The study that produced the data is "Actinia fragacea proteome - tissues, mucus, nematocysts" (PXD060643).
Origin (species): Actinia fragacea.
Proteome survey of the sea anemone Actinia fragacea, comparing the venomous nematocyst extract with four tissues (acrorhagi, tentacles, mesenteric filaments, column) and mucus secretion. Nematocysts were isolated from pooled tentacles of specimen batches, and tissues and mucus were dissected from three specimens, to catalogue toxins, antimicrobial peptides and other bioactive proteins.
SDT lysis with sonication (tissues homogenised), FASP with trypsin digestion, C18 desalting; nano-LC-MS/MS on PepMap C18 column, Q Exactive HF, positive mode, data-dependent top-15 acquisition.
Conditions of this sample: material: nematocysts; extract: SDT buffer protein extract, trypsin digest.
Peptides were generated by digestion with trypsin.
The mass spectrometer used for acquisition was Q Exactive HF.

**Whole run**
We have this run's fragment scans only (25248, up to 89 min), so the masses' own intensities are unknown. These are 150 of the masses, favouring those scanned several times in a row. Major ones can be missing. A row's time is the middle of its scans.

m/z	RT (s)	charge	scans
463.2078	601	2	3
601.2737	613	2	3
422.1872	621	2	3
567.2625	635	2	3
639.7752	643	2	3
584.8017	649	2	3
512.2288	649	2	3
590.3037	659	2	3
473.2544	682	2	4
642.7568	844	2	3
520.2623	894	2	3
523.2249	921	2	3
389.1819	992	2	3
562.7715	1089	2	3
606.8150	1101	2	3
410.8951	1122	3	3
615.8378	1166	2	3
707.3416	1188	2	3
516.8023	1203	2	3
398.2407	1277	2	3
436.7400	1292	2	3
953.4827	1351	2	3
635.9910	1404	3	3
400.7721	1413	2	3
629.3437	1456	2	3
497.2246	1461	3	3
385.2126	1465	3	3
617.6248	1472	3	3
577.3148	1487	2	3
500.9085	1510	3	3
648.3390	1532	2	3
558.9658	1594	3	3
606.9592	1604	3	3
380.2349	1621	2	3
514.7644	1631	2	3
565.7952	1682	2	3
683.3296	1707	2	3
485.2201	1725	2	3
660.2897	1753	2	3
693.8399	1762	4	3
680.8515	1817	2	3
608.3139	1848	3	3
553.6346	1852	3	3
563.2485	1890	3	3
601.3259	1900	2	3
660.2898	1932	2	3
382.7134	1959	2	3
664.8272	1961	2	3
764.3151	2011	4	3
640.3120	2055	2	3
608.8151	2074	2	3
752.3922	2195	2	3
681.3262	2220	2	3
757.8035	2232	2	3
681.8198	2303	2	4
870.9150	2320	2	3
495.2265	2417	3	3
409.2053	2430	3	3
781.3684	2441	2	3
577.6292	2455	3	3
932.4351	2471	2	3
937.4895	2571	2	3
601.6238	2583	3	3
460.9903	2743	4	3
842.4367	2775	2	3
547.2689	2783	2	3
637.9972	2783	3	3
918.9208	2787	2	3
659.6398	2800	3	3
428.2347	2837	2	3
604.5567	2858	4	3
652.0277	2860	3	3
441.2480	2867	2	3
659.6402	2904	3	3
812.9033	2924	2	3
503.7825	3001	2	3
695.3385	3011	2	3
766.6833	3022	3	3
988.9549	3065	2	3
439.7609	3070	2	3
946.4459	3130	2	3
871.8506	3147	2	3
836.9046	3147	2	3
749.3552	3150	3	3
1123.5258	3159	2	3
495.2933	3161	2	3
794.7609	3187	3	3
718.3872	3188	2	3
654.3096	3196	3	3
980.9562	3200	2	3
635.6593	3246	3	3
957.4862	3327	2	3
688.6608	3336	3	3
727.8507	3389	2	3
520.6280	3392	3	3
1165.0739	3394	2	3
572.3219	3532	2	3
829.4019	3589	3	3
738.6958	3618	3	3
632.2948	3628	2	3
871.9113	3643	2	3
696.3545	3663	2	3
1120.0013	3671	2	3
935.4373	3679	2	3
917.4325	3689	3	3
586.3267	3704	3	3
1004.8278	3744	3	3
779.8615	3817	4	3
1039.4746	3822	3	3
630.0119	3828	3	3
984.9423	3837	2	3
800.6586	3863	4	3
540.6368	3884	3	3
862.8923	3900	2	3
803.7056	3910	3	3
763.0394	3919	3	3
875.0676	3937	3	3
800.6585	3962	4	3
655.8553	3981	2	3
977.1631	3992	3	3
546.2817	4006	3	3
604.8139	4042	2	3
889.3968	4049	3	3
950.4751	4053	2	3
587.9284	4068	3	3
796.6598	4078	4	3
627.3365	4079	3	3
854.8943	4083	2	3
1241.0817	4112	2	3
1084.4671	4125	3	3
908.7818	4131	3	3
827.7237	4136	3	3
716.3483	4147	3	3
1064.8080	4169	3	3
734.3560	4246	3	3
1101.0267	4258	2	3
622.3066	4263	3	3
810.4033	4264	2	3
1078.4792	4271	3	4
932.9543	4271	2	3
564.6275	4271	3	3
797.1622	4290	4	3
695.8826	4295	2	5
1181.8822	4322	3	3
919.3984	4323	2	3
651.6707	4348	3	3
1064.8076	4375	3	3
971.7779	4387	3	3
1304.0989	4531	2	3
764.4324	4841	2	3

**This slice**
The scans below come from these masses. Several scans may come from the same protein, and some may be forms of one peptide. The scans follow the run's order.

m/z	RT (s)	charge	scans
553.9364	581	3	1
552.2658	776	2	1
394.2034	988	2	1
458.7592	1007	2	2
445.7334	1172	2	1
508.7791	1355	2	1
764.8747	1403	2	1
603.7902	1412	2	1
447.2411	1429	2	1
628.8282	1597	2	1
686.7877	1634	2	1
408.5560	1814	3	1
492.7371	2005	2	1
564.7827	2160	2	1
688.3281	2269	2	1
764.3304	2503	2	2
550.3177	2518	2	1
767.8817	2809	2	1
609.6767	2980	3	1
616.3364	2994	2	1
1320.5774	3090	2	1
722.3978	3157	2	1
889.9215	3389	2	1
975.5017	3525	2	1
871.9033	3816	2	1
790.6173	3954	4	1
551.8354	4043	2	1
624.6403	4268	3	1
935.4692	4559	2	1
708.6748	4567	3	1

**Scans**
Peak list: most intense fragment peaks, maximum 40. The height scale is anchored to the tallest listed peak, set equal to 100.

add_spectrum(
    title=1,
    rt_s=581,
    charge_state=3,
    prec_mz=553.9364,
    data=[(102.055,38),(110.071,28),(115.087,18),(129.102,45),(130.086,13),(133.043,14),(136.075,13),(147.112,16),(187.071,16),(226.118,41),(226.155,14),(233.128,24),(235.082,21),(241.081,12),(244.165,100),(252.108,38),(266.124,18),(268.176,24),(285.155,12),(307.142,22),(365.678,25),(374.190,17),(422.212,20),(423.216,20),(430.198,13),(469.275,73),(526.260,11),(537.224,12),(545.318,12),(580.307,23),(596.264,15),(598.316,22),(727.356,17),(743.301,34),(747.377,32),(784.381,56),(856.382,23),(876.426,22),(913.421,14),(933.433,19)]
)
Top hit: KRPYSDEGEEPQPK (very high)
Assignments: 147.11 = y1; 244.17 = y2; 469.28 = y4; 598.32 = y5; 727.36 = y6; 784.38 = y7; 913.42 = y8; 545.32 = b4; 747.38 = b6; 374.19 = b6²⁺; 876.43 = b7; 933.43 = b8; 596.26 = b10²⁺; 129.10 = y1-H2O; 130.09 = y1-NH3; 226.16 = y2-H2O; 580.31 = y5-H2O; 268.18 = b2-NH3; 365.68 = b6-NH3²⁺; 430.20 = b7-NH3²⁺; 187.07 = int. EG; 226.12 = int. PQ; 102.06 = imm E; 136.08 = imm Y

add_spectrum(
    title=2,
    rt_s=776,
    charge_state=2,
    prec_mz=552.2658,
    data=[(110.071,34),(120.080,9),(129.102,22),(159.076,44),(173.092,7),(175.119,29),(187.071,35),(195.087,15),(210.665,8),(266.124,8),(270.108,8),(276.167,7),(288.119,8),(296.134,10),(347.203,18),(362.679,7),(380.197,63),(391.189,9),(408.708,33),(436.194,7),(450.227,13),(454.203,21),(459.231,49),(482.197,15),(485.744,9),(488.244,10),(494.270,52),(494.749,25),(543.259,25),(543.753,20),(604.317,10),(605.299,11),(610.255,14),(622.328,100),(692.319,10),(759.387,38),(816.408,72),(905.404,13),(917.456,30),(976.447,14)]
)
Top hit: DATGHQFATR (very high)
Assignments: 175.12 = y1; 276.17 = y2; 347.20 = y3; 494.27 = y4; 622.33 = y5; 759.39 = y6; 380.20 = y6²⁺; 816.41 = y7; 408.71 = y7²⁺; 917.46 = y8; 459.23 = y8²⁺; 494.75 = y9²⁺; 187.07 = b2; 288.12 = b3; 482.20 = b5; 610.26 = b6; 604.32 = y5-H2O; 605.30 = y5-NH3; 450.23 = y8-H2O²⁺; 485.74 = y9-H2O²⁺; 270.11 = b3-H2O; 159.08 = a2; 454.20 = a5; 543.26 = p-H2O²⁺; 543.75 = p-NH3²⁺; 173.09 = int. AT; 195.09 = int. GH; 266.12 = int. HQ; 296.13 = int. TGH; 110.07 = imm H; 120.08 = imm F

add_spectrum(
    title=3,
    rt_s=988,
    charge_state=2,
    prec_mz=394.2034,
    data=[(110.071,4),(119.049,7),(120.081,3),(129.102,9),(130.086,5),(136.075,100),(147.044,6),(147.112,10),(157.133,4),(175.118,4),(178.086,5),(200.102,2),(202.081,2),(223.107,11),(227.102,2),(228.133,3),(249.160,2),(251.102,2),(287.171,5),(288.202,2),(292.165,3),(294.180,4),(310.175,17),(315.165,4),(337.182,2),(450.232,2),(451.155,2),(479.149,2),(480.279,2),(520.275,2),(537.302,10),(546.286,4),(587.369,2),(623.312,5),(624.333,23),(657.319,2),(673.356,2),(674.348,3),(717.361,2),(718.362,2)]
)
Top hit: YSGGIYK (very high)
Assignments: 147.11 = y1; 310.18 = y2; 480.28 = y4; 537.30 = y5; 624.33 = y6; 251.10 = b2; 129.10 = y1-H2O; 130.09 = y1-NH3; 292.17 = y2-H2O; 520.28 = y5-NH3; 223.11 = a2; 202.08 = int. SGG; 228.13 = int. GGI; 315.17 = int. SGGI; 136.08 = imm Y

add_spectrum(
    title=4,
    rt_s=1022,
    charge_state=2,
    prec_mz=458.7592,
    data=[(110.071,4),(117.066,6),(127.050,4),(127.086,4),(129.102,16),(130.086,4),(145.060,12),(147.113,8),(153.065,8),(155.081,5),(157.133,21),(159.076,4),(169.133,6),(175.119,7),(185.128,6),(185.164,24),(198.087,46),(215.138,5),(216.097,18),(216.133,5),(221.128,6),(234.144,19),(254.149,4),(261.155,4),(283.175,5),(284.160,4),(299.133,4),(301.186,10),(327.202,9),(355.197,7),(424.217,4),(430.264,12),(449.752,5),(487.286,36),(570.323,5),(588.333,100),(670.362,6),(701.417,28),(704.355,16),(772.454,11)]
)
Top hit: GSAITGPVSK (very high)
Assignments: 147.11 = y1; 234.14 = y2; 430.26 = y4; 487.29 = y5; 588.33 = y6; 701.42 = y7; 772.45 = y8; 145.06 = b2; 216.10 = b3; 129.10 = y1-H2O; 130.09 = y1-NH3; 216.13 = y2-H2O; 570.32 = y6-H2O; 127.05 = b2-H2O; 198.09 = b3-H2O; 117.07 = a2; 449.75 = p-H2O²⁺; 127.09 = int. GP-CO; 155.08 = int. GP; 157.13 = int. AI-CO; 159.08 = int. SA; 185.13 = int. AI; 215.14 = int. IT; 254.15 = int. GPV; 284.16 = int. PVS; 355.20 = int. TGPV

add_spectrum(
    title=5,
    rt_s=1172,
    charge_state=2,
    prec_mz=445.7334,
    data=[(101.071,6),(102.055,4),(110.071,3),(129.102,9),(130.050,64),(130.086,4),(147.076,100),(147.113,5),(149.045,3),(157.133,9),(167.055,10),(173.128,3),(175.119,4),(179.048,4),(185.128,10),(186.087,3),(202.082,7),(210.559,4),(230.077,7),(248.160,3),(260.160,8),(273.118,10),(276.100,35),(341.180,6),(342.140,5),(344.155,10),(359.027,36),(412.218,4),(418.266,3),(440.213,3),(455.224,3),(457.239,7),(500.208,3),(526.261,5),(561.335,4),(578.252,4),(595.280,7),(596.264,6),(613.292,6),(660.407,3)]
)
Top hit: IASNASSIQ (very high)
Assignments: 147.08 = y1; 260.16 = y2; 185.13 = b2; 457.24 = b5; 130.05 = y1-NH3; 440.21 = b5-NH3; 526.26 = b6-H2O; 613.29 = b7-H2O; 157.13 = a2; 186.09 = int. NA; 202.08 = int. SN; 273.12 = int. ASN; 344.16 = int. ASNA; 101.07 = imm Q

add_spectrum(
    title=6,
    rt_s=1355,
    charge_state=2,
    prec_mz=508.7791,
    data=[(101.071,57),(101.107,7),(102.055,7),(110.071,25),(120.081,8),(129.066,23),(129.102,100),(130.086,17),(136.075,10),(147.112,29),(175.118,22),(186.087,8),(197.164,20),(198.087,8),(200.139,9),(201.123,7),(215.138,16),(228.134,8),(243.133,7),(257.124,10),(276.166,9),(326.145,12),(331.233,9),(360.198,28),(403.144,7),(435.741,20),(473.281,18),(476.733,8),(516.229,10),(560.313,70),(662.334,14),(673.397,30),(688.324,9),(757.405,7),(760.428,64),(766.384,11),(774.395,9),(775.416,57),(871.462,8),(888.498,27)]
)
Top hit: GAQSLSLGQR (very high)
Assignments: 175.12 = y1; 360.20 = y3; 473.28 = y4; 560.31 = y5; 673.40 = y6; 760.43 = y7; 129.07 = b2; 257.12 = b3; 871.46 = y8-NH3; 435.74 = y8-H2O²⁺; 326.15 = b4-H2O; 101.07 = a2; 186.09 = int. GQ; 201.12 = int. SL
Likely also present: KILTDDALK (2+, m/z 508.80): 147.11 = y1; 331.23 = y3; 662.33 = y6; 757.41 = b7; 775.42 = y7; 888.50 = y8

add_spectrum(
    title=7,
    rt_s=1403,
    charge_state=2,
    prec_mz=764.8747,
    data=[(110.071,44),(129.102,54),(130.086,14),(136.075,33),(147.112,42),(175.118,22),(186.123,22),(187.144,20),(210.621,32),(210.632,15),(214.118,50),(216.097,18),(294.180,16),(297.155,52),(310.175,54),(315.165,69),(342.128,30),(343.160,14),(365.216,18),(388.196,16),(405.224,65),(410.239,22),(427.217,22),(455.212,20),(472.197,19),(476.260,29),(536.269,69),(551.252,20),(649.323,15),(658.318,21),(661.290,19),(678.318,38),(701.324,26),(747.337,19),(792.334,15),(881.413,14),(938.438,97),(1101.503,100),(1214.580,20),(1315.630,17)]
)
Top hit: unassigned

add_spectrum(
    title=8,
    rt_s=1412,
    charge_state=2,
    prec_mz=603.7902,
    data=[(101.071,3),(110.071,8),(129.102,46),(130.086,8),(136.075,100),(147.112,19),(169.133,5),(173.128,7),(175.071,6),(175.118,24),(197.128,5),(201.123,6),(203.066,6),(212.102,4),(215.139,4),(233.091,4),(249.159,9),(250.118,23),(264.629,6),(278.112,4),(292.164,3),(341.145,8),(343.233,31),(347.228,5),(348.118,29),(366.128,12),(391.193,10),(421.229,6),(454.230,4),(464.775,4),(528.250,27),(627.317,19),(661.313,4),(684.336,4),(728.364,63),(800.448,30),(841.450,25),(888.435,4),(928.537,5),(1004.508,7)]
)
Top hit: DSYITVHTDR (very high)
Assignments: 175.12 = y1; 391.19 = y3; 528.25 = y4; 627.32 = y5; 728.36 = y6; 841.45 = y7; 421.23 = y7²⁺; 1004.51 = y8; 203.07 = b2; 366.13 = b3; 348.12 = b3-H2O; 661.31 = b6-H2O; 175.07 = a2; 173.13 = int. TV-CO; 197.13 = int. IT-H2O; 201.12 = int. TV; 215.14 = int. IT; 110.07 = imm H; 136.08 = imm Y

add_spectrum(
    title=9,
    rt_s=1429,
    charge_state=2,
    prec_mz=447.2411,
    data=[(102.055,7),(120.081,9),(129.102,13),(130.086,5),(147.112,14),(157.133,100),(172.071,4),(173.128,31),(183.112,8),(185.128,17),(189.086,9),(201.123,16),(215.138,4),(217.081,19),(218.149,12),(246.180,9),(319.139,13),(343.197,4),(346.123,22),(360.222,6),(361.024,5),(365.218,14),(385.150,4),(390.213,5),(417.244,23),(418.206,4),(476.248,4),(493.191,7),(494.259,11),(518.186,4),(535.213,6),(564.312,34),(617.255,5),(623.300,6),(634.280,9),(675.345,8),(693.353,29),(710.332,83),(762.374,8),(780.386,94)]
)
Top hit: ISEFGNVK (very high)
Assignments: 147.11 = y1; 246.18 = y2; 360.22 = y3; 417.24 = y4; 564.31 = y5; 693.35 = y6; 780.39 = y7; 201.12 = b2; 129.10 = y1-H2O; 130.09 = y1-NH3; 343.20 = y3-NH3; 675.35 = y6-H2O; 762.37 = y7-H2O; 183.11 = b2-H2O; 173.13 = a2; 172.07 = int. GN; 189.09 = int. SE-CO; 217.08 = int. SE; 319.14 = int. FGN; 418.21 = int. FGNV; 102.06 = imm E; 120.08 = imm F
Likely also present: AISEEFAK (2+, m/z 447.73): 185.13 = b2; 218.15 = y2; 365.22 = y3; 494.26 = y4; 623.30 = y5; 710.33 = y6

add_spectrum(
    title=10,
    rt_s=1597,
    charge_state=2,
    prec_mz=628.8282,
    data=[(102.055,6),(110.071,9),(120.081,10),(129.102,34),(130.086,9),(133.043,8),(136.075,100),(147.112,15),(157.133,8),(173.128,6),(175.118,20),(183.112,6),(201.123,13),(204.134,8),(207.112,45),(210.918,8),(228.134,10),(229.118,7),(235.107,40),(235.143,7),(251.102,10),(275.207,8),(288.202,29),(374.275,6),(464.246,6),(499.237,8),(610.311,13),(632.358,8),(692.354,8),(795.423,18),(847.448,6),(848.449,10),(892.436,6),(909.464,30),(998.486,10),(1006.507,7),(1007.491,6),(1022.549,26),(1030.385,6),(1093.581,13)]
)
Top hit: YALNYEEVKK (very high)
Assignments: 147.11 = y1; 275.21 = y2; 374.28 = y3; 632.36 = y5; 795.42 = y6; 909.46 = y7; 1022.55 = y8; 1093.58 = y9; 235.11 = b2; 129.10 = y1-H2O; 130.09 = y1-NH3; 892.44 = y7-NH3; 207.11 = a2; 201.12 = int. EV-CO; 228.13 = int. LN; 229.12 = int. EV; 102.06 = imm E; 136.08 = imm Y

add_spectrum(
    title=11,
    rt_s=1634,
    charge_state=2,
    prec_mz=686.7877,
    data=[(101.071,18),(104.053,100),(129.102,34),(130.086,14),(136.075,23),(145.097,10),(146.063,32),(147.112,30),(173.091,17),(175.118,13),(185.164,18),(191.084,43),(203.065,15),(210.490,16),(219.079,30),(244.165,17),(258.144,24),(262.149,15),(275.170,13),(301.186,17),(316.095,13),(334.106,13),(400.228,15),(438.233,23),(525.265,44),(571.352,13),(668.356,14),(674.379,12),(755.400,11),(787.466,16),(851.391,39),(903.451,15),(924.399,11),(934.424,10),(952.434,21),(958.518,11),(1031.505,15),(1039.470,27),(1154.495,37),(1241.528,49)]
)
Top hit: MSDSTYYSYQK (very high)
Assignments: 147.11 = y1; 275.17 = y2; 438.23 = y3; 525.27 = y4; 851.39 = y6; 952.43 = y7; 1039.47 = y8; 1154.50 = y9; 1241.53 = y10; 219.08 = b2; 334.11 = b3; 129.10 = y1-H2O; 130.09 = y1-NH3; 258.14 = y2-NH3; 934.42 = y7-H2O; 316.10 = b3-H2O; 191.08 = a2; 203.07 = int. SD; 101.07 = imm Q; 104.05 = imm M; 136.08 = imm Y

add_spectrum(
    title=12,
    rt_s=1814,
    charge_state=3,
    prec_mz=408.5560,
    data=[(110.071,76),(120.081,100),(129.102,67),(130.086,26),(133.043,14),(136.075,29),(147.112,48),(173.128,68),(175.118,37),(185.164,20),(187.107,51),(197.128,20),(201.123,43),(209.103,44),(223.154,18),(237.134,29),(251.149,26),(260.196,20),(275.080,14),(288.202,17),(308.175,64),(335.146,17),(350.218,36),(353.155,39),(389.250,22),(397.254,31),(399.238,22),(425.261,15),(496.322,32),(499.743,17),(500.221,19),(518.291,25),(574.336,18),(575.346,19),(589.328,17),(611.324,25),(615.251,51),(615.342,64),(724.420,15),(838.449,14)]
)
Top hit: HAGSFDIVHIK (very high)
Assignments: 147.11 = y1; 260.20 = y2; 397.25 = y3; 496.32 = y4; 209.10 = b2; 353.16 = b4; 500.22 = b5; 615.25 = b6; 129.10 = y1-H2O; 130.09 = y1-NH3; 335.15 = b4-H2O; 350.22 = int. IVH; 110.07 = imm H; 120.08 = imm F

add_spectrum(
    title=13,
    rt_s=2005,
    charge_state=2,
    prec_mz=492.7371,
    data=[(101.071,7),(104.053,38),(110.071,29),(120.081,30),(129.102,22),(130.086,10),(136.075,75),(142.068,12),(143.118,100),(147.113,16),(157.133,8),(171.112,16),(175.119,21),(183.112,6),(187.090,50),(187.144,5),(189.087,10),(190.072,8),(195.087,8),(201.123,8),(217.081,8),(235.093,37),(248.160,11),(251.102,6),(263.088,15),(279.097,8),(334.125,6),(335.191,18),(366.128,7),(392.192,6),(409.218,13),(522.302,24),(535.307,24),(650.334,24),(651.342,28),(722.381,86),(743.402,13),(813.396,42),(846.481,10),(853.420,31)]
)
Top hit: MMAEIYAR (very high)
Assignments: 175.12 = y1; 409.22 = y3; 522.30 = y4; 651.34 = y5; 722.38 = y6; 853.42 = y7; 263.09 = b2; 334.13 = b3; 392.19 = y3-NH3; 235.09 = a2; 104.05 = imm M; 136.08 = imm Y

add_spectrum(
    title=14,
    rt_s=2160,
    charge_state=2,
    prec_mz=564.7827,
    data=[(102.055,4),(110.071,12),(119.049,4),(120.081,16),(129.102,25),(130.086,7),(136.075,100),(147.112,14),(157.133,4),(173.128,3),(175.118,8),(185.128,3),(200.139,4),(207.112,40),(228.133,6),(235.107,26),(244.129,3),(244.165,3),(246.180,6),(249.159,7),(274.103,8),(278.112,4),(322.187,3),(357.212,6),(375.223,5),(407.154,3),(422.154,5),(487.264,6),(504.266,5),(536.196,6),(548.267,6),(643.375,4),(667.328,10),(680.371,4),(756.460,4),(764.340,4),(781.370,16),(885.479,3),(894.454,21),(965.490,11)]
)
Against scan 10, the neutral mass is about 128.09 Da lighter. Recurring here: that scan's b2 and y1. Moved by the same mass: that scan's y3 to 246.18 (y2 here), y5 to 504.27 (y4 here), y6 to 667.33 (y5 here), y7 to 781.37 (y6 here), y8 to 894.45 (y7 here).
Top hit: YALNYEEVK (very high)
Assignments: 147.11 = y1; 246.18 = y2; 375.22 = y3; 504.27 = y4; 667.33 = y5; 781.37 = y6; 894.45 = y7; 965.49 = y8; 235.11 = b2; 129.10 = y1-H2O; 130.09 = y1-NH3; 357.21 = y3-H2O; 764.34 = y6-NH3; 207.11 = a2; 157.13 = int. AL-CO; 185.13 = int. AL; 200.14 = int. LN-CO; 228.13 = int. LN; 278.11 = int. NY; 407.15 = int. NYE; 422.15 = int. YEE; 536.20 = int. NYEE; 102.06 = imm E; 136.08 = imm Y

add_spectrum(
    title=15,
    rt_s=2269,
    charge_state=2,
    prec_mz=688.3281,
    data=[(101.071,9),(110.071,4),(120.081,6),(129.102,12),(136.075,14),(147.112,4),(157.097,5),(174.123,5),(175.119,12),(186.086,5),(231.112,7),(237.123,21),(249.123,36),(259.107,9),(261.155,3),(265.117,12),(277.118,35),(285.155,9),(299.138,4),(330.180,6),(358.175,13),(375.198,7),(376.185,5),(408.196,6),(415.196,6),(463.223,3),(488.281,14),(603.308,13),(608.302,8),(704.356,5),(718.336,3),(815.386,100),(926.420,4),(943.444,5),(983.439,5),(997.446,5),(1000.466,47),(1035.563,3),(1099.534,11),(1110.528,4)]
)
Top hit: no confident match

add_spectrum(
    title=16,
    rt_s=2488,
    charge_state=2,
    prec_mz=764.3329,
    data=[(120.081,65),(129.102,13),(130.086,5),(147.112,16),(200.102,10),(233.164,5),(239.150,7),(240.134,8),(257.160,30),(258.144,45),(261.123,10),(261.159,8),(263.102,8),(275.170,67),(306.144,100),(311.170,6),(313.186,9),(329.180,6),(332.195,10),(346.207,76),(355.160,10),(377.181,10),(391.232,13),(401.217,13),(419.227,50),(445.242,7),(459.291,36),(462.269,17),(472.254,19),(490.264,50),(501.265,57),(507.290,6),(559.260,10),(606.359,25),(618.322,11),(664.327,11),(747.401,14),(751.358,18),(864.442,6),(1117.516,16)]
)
Top hit: GDFDDNLSYPEQK (very high)
Assignments: 147.11 = y1; 275.17 = y2; 501.27 = y4; 664.33 = y5; 751.36 = y6; 864.44 = y7; 129.10 = y1-H2O; 130.09 = y1-NH3; 257.16 = y2-H2O; 258.14 = y2-NH3; 355.16 = int. PEQ; 120.08 = imm F

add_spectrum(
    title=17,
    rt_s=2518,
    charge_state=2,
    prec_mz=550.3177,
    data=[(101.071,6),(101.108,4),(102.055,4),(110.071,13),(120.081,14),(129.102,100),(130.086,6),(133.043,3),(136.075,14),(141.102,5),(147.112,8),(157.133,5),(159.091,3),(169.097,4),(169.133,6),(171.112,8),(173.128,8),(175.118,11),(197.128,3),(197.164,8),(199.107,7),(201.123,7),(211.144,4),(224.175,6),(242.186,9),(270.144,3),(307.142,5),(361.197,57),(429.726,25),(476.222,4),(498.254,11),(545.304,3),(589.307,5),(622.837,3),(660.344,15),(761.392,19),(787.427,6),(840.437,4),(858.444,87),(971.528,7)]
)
Top hit: KLPTALDWR (very high)
Assignments: 175.12 = y1; 361.20 = y2; 476.22 = y3; 589.31 = y4; 660.34 = y5; 761.39 = y6; 858.44 = y7; 429.73 = y7²⁺; 971.53 = y8; 242.19 = b2; 840.44 = y7-H2O; 224.18 = b2-H2O; 101.11 = a1; 171.11 = int. PT-CO; 199.11 = int. PT; 211.14 = int. LP; 270.14 = int. PTA; 498.25 = int. PTALD; 159.09 = imm W

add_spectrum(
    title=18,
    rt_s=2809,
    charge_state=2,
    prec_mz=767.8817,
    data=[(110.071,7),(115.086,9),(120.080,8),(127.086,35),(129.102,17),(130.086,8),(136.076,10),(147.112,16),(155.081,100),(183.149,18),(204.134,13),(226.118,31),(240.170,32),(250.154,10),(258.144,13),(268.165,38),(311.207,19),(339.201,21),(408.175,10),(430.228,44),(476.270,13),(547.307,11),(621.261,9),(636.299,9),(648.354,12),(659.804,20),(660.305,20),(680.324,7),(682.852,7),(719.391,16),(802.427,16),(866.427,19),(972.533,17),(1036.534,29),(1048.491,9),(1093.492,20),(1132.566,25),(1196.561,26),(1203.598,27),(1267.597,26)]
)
Top hit: GPIAC(cam)GIM(ox)ATASLEK (very high)
Assignments: 147.11 = y1; 476.27 = y4; 547.31 = y5; 648.35 = y6; 719.39 = y7; 866.43 = y8; 1036.53 = y10; 1196.56 = y11; 1267.60 = y12; 155.08 = b2; 268.17 = b3; 339.20 = b4; 129.10 = y1-H2O; 130.09 = y1-NH3; 258.14 = y2-H2O; 802.43 = y8-CH4SO; 972.53 = y10-CH4SO; 1132.57 = y11-CH4SO; 1203.60 = y12-CH4SO; 250.15 = b3-H2O; 127.09 = a2; 240.17 = a3; 311.21 = a4

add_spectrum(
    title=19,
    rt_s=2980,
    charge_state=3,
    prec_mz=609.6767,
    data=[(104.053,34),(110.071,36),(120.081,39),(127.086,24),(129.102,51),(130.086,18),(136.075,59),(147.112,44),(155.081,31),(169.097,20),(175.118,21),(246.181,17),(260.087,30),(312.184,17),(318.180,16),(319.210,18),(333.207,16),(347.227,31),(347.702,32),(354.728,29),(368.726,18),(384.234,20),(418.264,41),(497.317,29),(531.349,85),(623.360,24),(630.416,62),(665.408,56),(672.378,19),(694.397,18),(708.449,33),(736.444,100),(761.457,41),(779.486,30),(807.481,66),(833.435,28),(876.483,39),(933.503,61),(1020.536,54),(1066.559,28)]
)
Top hit: LNRLPAAASGDMVLATVK (very high)
Assignments: 147.11 = y1; 246.18 = y2; 347.23 = y3; 418.26 = y4; 531.35 = y5; 630.42 = y6; 761.46 = y7; 876.48 = y8; 933.50 = y9; 1020.54 = y10; 384.23 = b3; 497.32 = b4; 665.41 = b6; 333.21 = b6²⁺; 736.44 = b7; 368.73 = b7²⁺; 807.48 = b8; 1066.56 = b11; 129.10 = y1-H2O; 130.09 = y1-NH3; 708.45 = a7; 779.49 = a8; 169.10 = int. PA; 260.09 = int. SGD; 104.05 = imm M

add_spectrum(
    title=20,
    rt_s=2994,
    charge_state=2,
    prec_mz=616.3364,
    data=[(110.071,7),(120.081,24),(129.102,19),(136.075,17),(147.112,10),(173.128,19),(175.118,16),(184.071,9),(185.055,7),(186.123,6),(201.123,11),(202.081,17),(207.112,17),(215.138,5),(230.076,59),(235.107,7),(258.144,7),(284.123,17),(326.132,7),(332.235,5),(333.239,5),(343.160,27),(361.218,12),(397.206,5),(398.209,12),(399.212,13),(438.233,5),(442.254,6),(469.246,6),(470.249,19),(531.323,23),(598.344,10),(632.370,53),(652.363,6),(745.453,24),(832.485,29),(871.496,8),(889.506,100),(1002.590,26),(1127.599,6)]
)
Top hit: NDLGSITGISVR (very high)
Assignments: 175.12 = y1; 361.22 = y3; 531.32 = y5; 632.37 = y6; 745.45 = y7; 832.49 = y8; 889.51 = y9; 1002.59 = y10; 230.08 = b2; 343.16 = b3; 871.50 = y9-H2O; 326.13 = b3-NH3; 202.08 = a2; 173.13 = int. SI-CO; 201.12 = int. SI; 215.14 = int. IT; 258.14 = int. LGS

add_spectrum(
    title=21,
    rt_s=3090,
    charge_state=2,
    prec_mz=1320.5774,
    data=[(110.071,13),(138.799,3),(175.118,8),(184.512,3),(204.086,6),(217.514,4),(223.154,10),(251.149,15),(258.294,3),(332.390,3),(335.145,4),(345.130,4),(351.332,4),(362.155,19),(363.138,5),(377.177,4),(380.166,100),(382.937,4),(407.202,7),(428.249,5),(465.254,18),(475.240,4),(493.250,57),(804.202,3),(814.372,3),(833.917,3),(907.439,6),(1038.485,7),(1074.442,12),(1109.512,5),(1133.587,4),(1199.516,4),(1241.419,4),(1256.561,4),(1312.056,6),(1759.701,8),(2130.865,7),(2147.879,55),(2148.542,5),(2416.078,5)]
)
Top hit: NQHIPQYC(cam)GSC(cam)WAMGTTSALSDR (high)
Assignments: 175.12 = y1; 377.18 = y3; 907.44 = y9; 1038.49 = y10; 1109.51 = y11; 1759.70 = y16; 2147.88 = y19; 1074.44 = y19²⁺; 1199.52 = y21²⁺; 380.17 = b3; 493.25 = b4; 2130.87 = y19-NH3; 362.16 = b3-H2O; 363.14 = b3-NH3; 475.24 = b4-H2O; 465.25 = a4; 1312.06 = p-NH3²⁺; 223.15 = int. HI-CO; 251.15 = int. HI; 110.07 = imm H

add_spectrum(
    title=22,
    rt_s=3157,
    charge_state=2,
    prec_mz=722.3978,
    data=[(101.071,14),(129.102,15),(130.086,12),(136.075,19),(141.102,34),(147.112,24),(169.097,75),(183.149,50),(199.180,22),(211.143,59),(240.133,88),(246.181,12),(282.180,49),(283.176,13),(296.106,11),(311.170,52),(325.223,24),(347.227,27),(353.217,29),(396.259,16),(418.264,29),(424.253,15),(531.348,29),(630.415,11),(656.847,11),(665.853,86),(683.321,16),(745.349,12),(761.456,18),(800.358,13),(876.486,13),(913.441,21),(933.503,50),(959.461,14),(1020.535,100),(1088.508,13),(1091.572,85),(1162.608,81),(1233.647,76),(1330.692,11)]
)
Relative to scan 19, this peptide measures about 383.23 Da lighter. Recurring here: scan 19's y3, y4, y5, y6, y7, y8, y9 and y10. Shifted by that mass: scan 19's b6 to 282.18 (b3 here), b7 to 353.22 (b4 here), b8 to 424.25 (b5 here).
Top hit: LPAAASGDMVLATVK (very high)
Assignments: 147.11 = y1; 246.18 = y2; 347.23 = y3; 418.26 = y4; 531.35 = y5; 630.42 = y6; 761.46 = y7; 876.49 = y8; 933.50 = y9; 1020.54 = y10; 1091.57 = y11; 1162.61 = y12; 1233.65 = y13; 1330.69 = y14; 665.85 = y14²⁺; 211.14 = b2; 282.18 = b3; 353.22 = b4; 424.25 = b5; 913.44 = b10; 129.10 = y1-H2O; 130.09 = y1-NH3; 656.85 = y14-H2O²⁺; 183.15 = a2; 325.22 = a4; 396.26 = a5; 141.10 = int. PA-CO; 169.10 = int. PA; 240.13 = int. PAA; 311.17 = int. PAAA

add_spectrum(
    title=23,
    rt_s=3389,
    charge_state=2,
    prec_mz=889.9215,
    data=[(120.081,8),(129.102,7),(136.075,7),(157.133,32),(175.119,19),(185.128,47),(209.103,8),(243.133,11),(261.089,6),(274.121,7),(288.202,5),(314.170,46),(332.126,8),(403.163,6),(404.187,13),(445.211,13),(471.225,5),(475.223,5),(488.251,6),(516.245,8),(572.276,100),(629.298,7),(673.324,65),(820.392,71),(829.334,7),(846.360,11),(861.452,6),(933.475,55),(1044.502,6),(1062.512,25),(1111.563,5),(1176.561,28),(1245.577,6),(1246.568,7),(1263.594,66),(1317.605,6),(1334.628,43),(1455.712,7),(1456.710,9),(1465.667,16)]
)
Top hit: ALEMASNELFTPAGGDR (very high)
Assignments: 175.12 = y1; 404.19 = y4; 475.22 = y5; 572.28 = y6; 673.32 = y7; 820.39 = y8; 933.48 = y9; 1062.51 = y10; 1176.56 = y11; 1263.59 = y12; 1334.63 = y13; 1465.67 = y14; 185.13 = b2; 314.17 = b3; 445.21 = b4; 516.25 = b5; 846.36 = b8; 1044.50 = y10-H2O; 1245.58 = y12-H2O; 1246.57 = y12-NH3; 1317.61 = y13-NH3; 829.33 = b8-NH3; 157.13 = a2; 488.25 = a5; 243.13 = int. LE; 261.09 = int. EM; 332.13 = int. EMA; 120.08 = imm F

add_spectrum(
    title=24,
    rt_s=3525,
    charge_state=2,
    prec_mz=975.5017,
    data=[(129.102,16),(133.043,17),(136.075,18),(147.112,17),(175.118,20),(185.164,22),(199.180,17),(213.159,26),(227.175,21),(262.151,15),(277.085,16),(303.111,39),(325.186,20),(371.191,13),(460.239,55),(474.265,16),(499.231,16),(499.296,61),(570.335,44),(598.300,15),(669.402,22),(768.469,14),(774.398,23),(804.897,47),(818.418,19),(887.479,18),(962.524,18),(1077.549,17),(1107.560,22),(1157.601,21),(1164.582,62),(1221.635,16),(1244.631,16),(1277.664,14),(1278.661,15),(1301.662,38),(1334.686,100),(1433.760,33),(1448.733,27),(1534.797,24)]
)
Top hit: AAC(cam)LTVGLSDTQSSALLSR (very high)
Assignments: 175.12 = y1; 262.15 = y2; 962.52 = y9; 1077.55 = y10; 1164.58 = y11; 1277.66 = y12; 1334.69 = y13; 1433.76 = y14; 1534.80 = y15; 303.11 = b3; 499.23 = b5-H2O; 598.30 = b6-H2O; 133.04 = imm C(cam); 1278.66 = y12+i

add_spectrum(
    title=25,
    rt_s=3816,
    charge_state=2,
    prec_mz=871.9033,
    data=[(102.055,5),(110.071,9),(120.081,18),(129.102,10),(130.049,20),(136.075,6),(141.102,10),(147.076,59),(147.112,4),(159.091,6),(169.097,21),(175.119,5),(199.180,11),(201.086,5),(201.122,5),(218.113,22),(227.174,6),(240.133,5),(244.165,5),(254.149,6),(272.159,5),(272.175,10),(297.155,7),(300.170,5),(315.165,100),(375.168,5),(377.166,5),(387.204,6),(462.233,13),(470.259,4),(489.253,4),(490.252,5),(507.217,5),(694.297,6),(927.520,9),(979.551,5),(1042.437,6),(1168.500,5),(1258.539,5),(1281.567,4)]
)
Top hit: WLSPSSTYGTSNFPAQ (high)
Assignments: 147.08 = y1; 218.11 = y2; 315.17 = y3; 462.23 = y4; 300.17 = b2; 387.20 = b3; 1281.57 = b12; 130.05 = y1-NH3; 201.09 = y2-NH3; 297.16 = y3-H2O; 272.18 = a2; 141.10 = int. PA-CO; 169.10 = int. PA; 201.12 = int. LS; 120.08 = imm F; 136.08 = imm Y; 159.09 = imm W

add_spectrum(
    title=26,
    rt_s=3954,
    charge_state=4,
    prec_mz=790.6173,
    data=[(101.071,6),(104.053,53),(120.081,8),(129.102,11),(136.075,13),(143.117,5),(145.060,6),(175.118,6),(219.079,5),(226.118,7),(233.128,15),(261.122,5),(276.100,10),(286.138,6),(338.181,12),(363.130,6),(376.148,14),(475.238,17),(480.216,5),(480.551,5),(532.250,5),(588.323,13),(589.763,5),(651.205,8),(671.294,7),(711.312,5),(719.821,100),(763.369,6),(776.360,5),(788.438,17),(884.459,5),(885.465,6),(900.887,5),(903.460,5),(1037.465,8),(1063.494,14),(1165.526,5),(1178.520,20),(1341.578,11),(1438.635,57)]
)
Top hit: SGMSGNFDKIQGTDLGIPYDC(cam)DSILHYR (very high)
Assignments: 175.12 = y1; 338.18 = y2; 475.24 = y3; 588.32 = y4; 788.44 = y6; 903.46 = y7; 1063.49 = y8; 532.25 = y8²⁺; 1178.52 = y9; 589.76 = y9²⁺; 1341.58 = y10; 671.29 = y10²⁺; 480.22 = y11³⁺; 145.06 = b2; 276.10 = b3; 363.13 = b4; 1037.47 = b10; 1165.53 = b11; 719.82 = b14²⁺; 776.36 = b15²⁺; 219.08 = int. MS; 233.13 = int. PY-CO; 261.12 = int. PY; 286.14 = int. DLG; 376.15 = int. PYD; 651.21 = int. PYDC(cam)D; 101.07 = imm Q; 104.05 = imm M; 120.08 = imm F; 136.08 = imm Y; 480.55 = y11³⁺+i

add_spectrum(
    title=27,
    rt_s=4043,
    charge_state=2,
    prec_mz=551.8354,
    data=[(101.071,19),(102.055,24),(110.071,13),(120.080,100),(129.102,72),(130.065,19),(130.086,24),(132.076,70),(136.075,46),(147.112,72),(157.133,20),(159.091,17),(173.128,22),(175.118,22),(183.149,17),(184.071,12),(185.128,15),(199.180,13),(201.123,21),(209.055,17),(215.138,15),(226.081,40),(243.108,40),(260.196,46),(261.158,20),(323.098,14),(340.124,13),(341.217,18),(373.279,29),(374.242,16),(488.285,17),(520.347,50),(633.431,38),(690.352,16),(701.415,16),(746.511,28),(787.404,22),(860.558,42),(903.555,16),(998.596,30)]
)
Top hit: NQNLLFLLK (very high)
Assignments: 147.11 = y1; 260.20 = y2; 373.28 = y3; 520.35 = y4; 633.43 = y5; 746.51 = y6; 860.56 = y7; 243.11 = b2; 129.10 = y1-H2O; 130.09 = y1-NH3; 226.08 = b2-NH3; 340.12 = b3-NH3; 261.16 = int. LF; 341.22 = int. NLL; 374.24 = int. LLF; 488.29 = int. NLLF; 101.07 = imm Q; 120.08 = imm F

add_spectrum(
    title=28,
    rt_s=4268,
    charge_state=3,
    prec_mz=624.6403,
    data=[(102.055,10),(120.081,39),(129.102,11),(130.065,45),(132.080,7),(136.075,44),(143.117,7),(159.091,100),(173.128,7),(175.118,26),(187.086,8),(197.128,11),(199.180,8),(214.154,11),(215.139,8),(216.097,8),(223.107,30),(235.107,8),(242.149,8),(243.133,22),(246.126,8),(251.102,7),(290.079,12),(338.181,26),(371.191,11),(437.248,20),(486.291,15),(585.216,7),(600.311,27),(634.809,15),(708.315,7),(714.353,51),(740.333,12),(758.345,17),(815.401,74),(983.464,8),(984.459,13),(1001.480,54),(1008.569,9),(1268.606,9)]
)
Top hit: QLEC(cam)IGGIWTNYVYR (very high)
Assignments: 175.12 = y1; 338.18 = y2; 437.25 = y3; 600.31 = y4; 714.35 = y5; 815.40 = y6; 1001.48 = y7; 242.15 = b2; 371.19 = b3; 758.35 = b7; 983.46 = y7-H2O; 984.46 = y7-NH3; 740.33 = b7-H2O; 214.15 = a2; 215.14 = int. LE-CO; 216.10 = int. TN; 243.13 = int. LE; 290.08 = int. EC(cam); 102.06 = imm E; 136.08 = imm Y; 159.09 = imm W

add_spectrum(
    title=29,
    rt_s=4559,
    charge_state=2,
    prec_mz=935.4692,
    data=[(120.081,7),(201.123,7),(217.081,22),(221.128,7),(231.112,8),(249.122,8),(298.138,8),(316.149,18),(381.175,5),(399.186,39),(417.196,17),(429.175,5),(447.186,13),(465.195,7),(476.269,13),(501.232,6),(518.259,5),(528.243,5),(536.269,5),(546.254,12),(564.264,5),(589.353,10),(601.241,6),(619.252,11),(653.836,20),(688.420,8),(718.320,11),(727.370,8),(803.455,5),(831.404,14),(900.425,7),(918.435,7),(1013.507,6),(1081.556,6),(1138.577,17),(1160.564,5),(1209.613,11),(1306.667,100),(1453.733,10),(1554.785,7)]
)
Top hit: TDVTFPAGFMDVISIEK (very high)
Assignments: 476.27 = y4; 589.35 = y5; 688.42 = y6; 1081.56 = y9; 1138.58 = y10; 1209.61 = y11; 1306.67 = y12; 653.84 = y12²⁺; 1453.73 = y13; 727.37 = y13²⁺; 1554.79 = y14; 217.08 = b2; 316.15 = b3; 417.20 = b4; 564.26 = b5; 298.14 = b3-H2O; 399.19 = b4-H2O; 546.25 = b5-H2O; 918.44 = b9-H2O; 536.27 = a5; 201.12 = int. VT; 221.13 = int. TF-CO; 231.11 = int. TF-H2O; 249.12 = int. TF; 619.25 = int. PAGFMD; 120.08 = imm F

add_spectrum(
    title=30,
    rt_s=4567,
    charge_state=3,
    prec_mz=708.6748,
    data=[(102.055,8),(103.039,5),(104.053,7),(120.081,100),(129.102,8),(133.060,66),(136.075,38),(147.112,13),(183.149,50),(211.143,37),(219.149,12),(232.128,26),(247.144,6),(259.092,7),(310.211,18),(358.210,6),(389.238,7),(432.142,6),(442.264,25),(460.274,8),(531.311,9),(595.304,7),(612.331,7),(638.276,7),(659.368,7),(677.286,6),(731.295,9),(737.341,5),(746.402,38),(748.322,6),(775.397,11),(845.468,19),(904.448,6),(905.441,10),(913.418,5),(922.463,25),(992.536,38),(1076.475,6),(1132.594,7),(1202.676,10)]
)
Top hit: GNDYNLAIESGC(cam)AFAVPIVN (high)
Assignments: 133.06 = y1; 232.13 = y2; 442.26 = y4; 677.29 = b6; 748.32 = b7; 731.30 = b7-NH3; 310.21 = int. VPI; 102.06 = imm E; 120.08 = imm F; 136.08 = imm Y

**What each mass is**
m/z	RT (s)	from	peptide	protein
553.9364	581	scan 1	KRPYSDEGEEPQPK	Far upstream element-binding protein 3-like isoform X1 (A0A6P8H924)
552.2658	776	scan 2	DATGHQFATR	40S ribosomal protein S4 (A0A6P8HDA6)
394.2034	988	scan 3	YSGGIYK	cathepsin X (A0A6P8I3A7)
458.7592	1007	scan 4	GSAITGPVSK	Large ribosomal subunit protein uL14 (A0A6P8HUQ6)
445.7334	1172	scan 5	IASNASSIQ	Large ribosomal subunit protein uL14 (A0A6P8HUQ6)
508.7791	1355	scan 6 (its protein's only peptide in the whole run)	GAQSLSLGQR	Cytochrome b-c1 complex subunit 7 (A0A6P8HJP9) (rests on one peptide)
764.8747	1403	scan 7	unassigned	-
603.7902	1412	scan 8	DSYITVHTDR	Metalloendopeptidase (A0A6P8IC92)
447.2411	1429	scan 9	ISEFGNVK	cathepsin X (A0A6P8I3A7)
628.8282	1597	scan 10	YALNYEEVKK	40S ribosomal protein S4 (A0A6P8HDA6)
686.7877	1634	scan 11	MSDSTYYSYQK	Coadhesin-like (A0A6P8I726)
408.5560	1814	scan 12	HAGSFDIVHIK	40S ribosomal protein S4 (A0A6P8HDA6)
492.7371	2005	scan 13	MMAEIYAR	cathepsin X (A0A6P8I3A7)
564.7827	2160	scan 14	YALNYEEVK	40S ribosomal protein S4 (A0A6P8HDA6)
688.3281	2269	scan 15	unassigned	-
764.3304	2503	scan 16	GDFDDNLSYPEQK	Vacuolar protein sorting-associated protein 29 (A0A6P8I7I8)
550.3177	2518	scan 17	KLPTALDWR	cathepsin X (A0A6P8I3A7)
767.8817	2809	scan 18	GPIAC(cam)GIM(ox)ATASLEK	cathepsin X (A0A6P8I3A7)
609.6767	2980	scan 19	LNRLPAAASGDMVLATVK	Large ribosomal subunit protein uL14 (A0A6P8HUQ6)
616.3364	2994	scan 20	NDLGSITGISVR	Metalloendopeptidase (A0A6P8IC92)
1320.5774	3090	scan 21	NQHIPQYC(cam)GSC(cam)WAMGTTSALSDR	cathepsin X (A0A6P8I3A7)
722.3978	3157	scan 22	LPAAASGDMVLATVK	Large ribosomal subunit protein uL14 (A0A6P8HUQ6)
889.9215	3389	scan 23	ALEMASNELFTPAGGDR	Coadhesin-like (A0A6P8I726)
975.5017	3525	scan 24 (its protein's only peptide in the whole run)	AAC(cam)LTVGLSDTQSSALLSR	Glutathione S-transferase kappa (A0A6P8HHN1) (rests on one peptide)
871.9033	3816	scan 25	WLSPSSTYGTSNFPAQ	Metalloendopeptidase (A0A6P8IC92)
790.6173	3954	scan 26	SGMSGNFDKIQGTDLGIPYDC(cam)DSILHYR	Metalloendopeptidase (A0A6P8IC92)
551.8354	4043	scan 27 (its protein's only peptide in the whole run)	NQNLLFLLK	Ran-binding protein 9-like (A0A6P8I837) (rests on one peptide)
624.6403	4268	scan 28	QLEC(cam)IGGIWTNYVYR	Coadhesin-like (A0A6P8I726)
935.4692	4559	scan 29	TDVTFPAGFMDVISIEK	40S ribosomal protein S4 (A0A6P8HDA6)
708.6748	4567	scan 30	GNDYNLAIESGC(cam)AFAVPIVN	cathepsin X (A0A6P8I3A7)

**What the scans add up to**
- Scans 2, 10, 12, 14 and 29: 5 peptides of 40S ribosomal protein S4 (LOC116290685, A0A6P8HDA6, Actinia tenebrosa). These scans cover residues 82-91, 106-122 and 229-249 of its 290 residues.
- Scans 3, 9, 13, 17, 18, 21 and 30: 7 peptides of cathepsin X (LOC116298646, A0A6P8I3A7, Actinia tenebrosa). These scans cover residues 55-63, 76-98, 184-191, 196-225 and 279-298 of its 298 residues.
- Scans 4, 5, 19 and 22: 4 peptides of Large ribosomal subunit protein uL14 (LOC116295442, A0A6P8HUQ6, Actinia tenebrosa). These scans cover residues 49-66, 114-123 and 132-140 of its 140 residues.
- Scans 8, 20, 25 and 26: 4 peptides of Metalloendopeptidase (LOC116298855, A0A6P8IC92, Actinia tenebrosa). These scans cover residues 195-204, 207-234, 346-357 and 390-405 of its 405 residues.
- Scans 11, 23 and 28: 3 peptides of Coadhesin-like (LOC116298718, A0A6P8I726, Actinia tenebrosa). These scans cover residues 139-153, 285-295 and 315-331 of its 415 residues.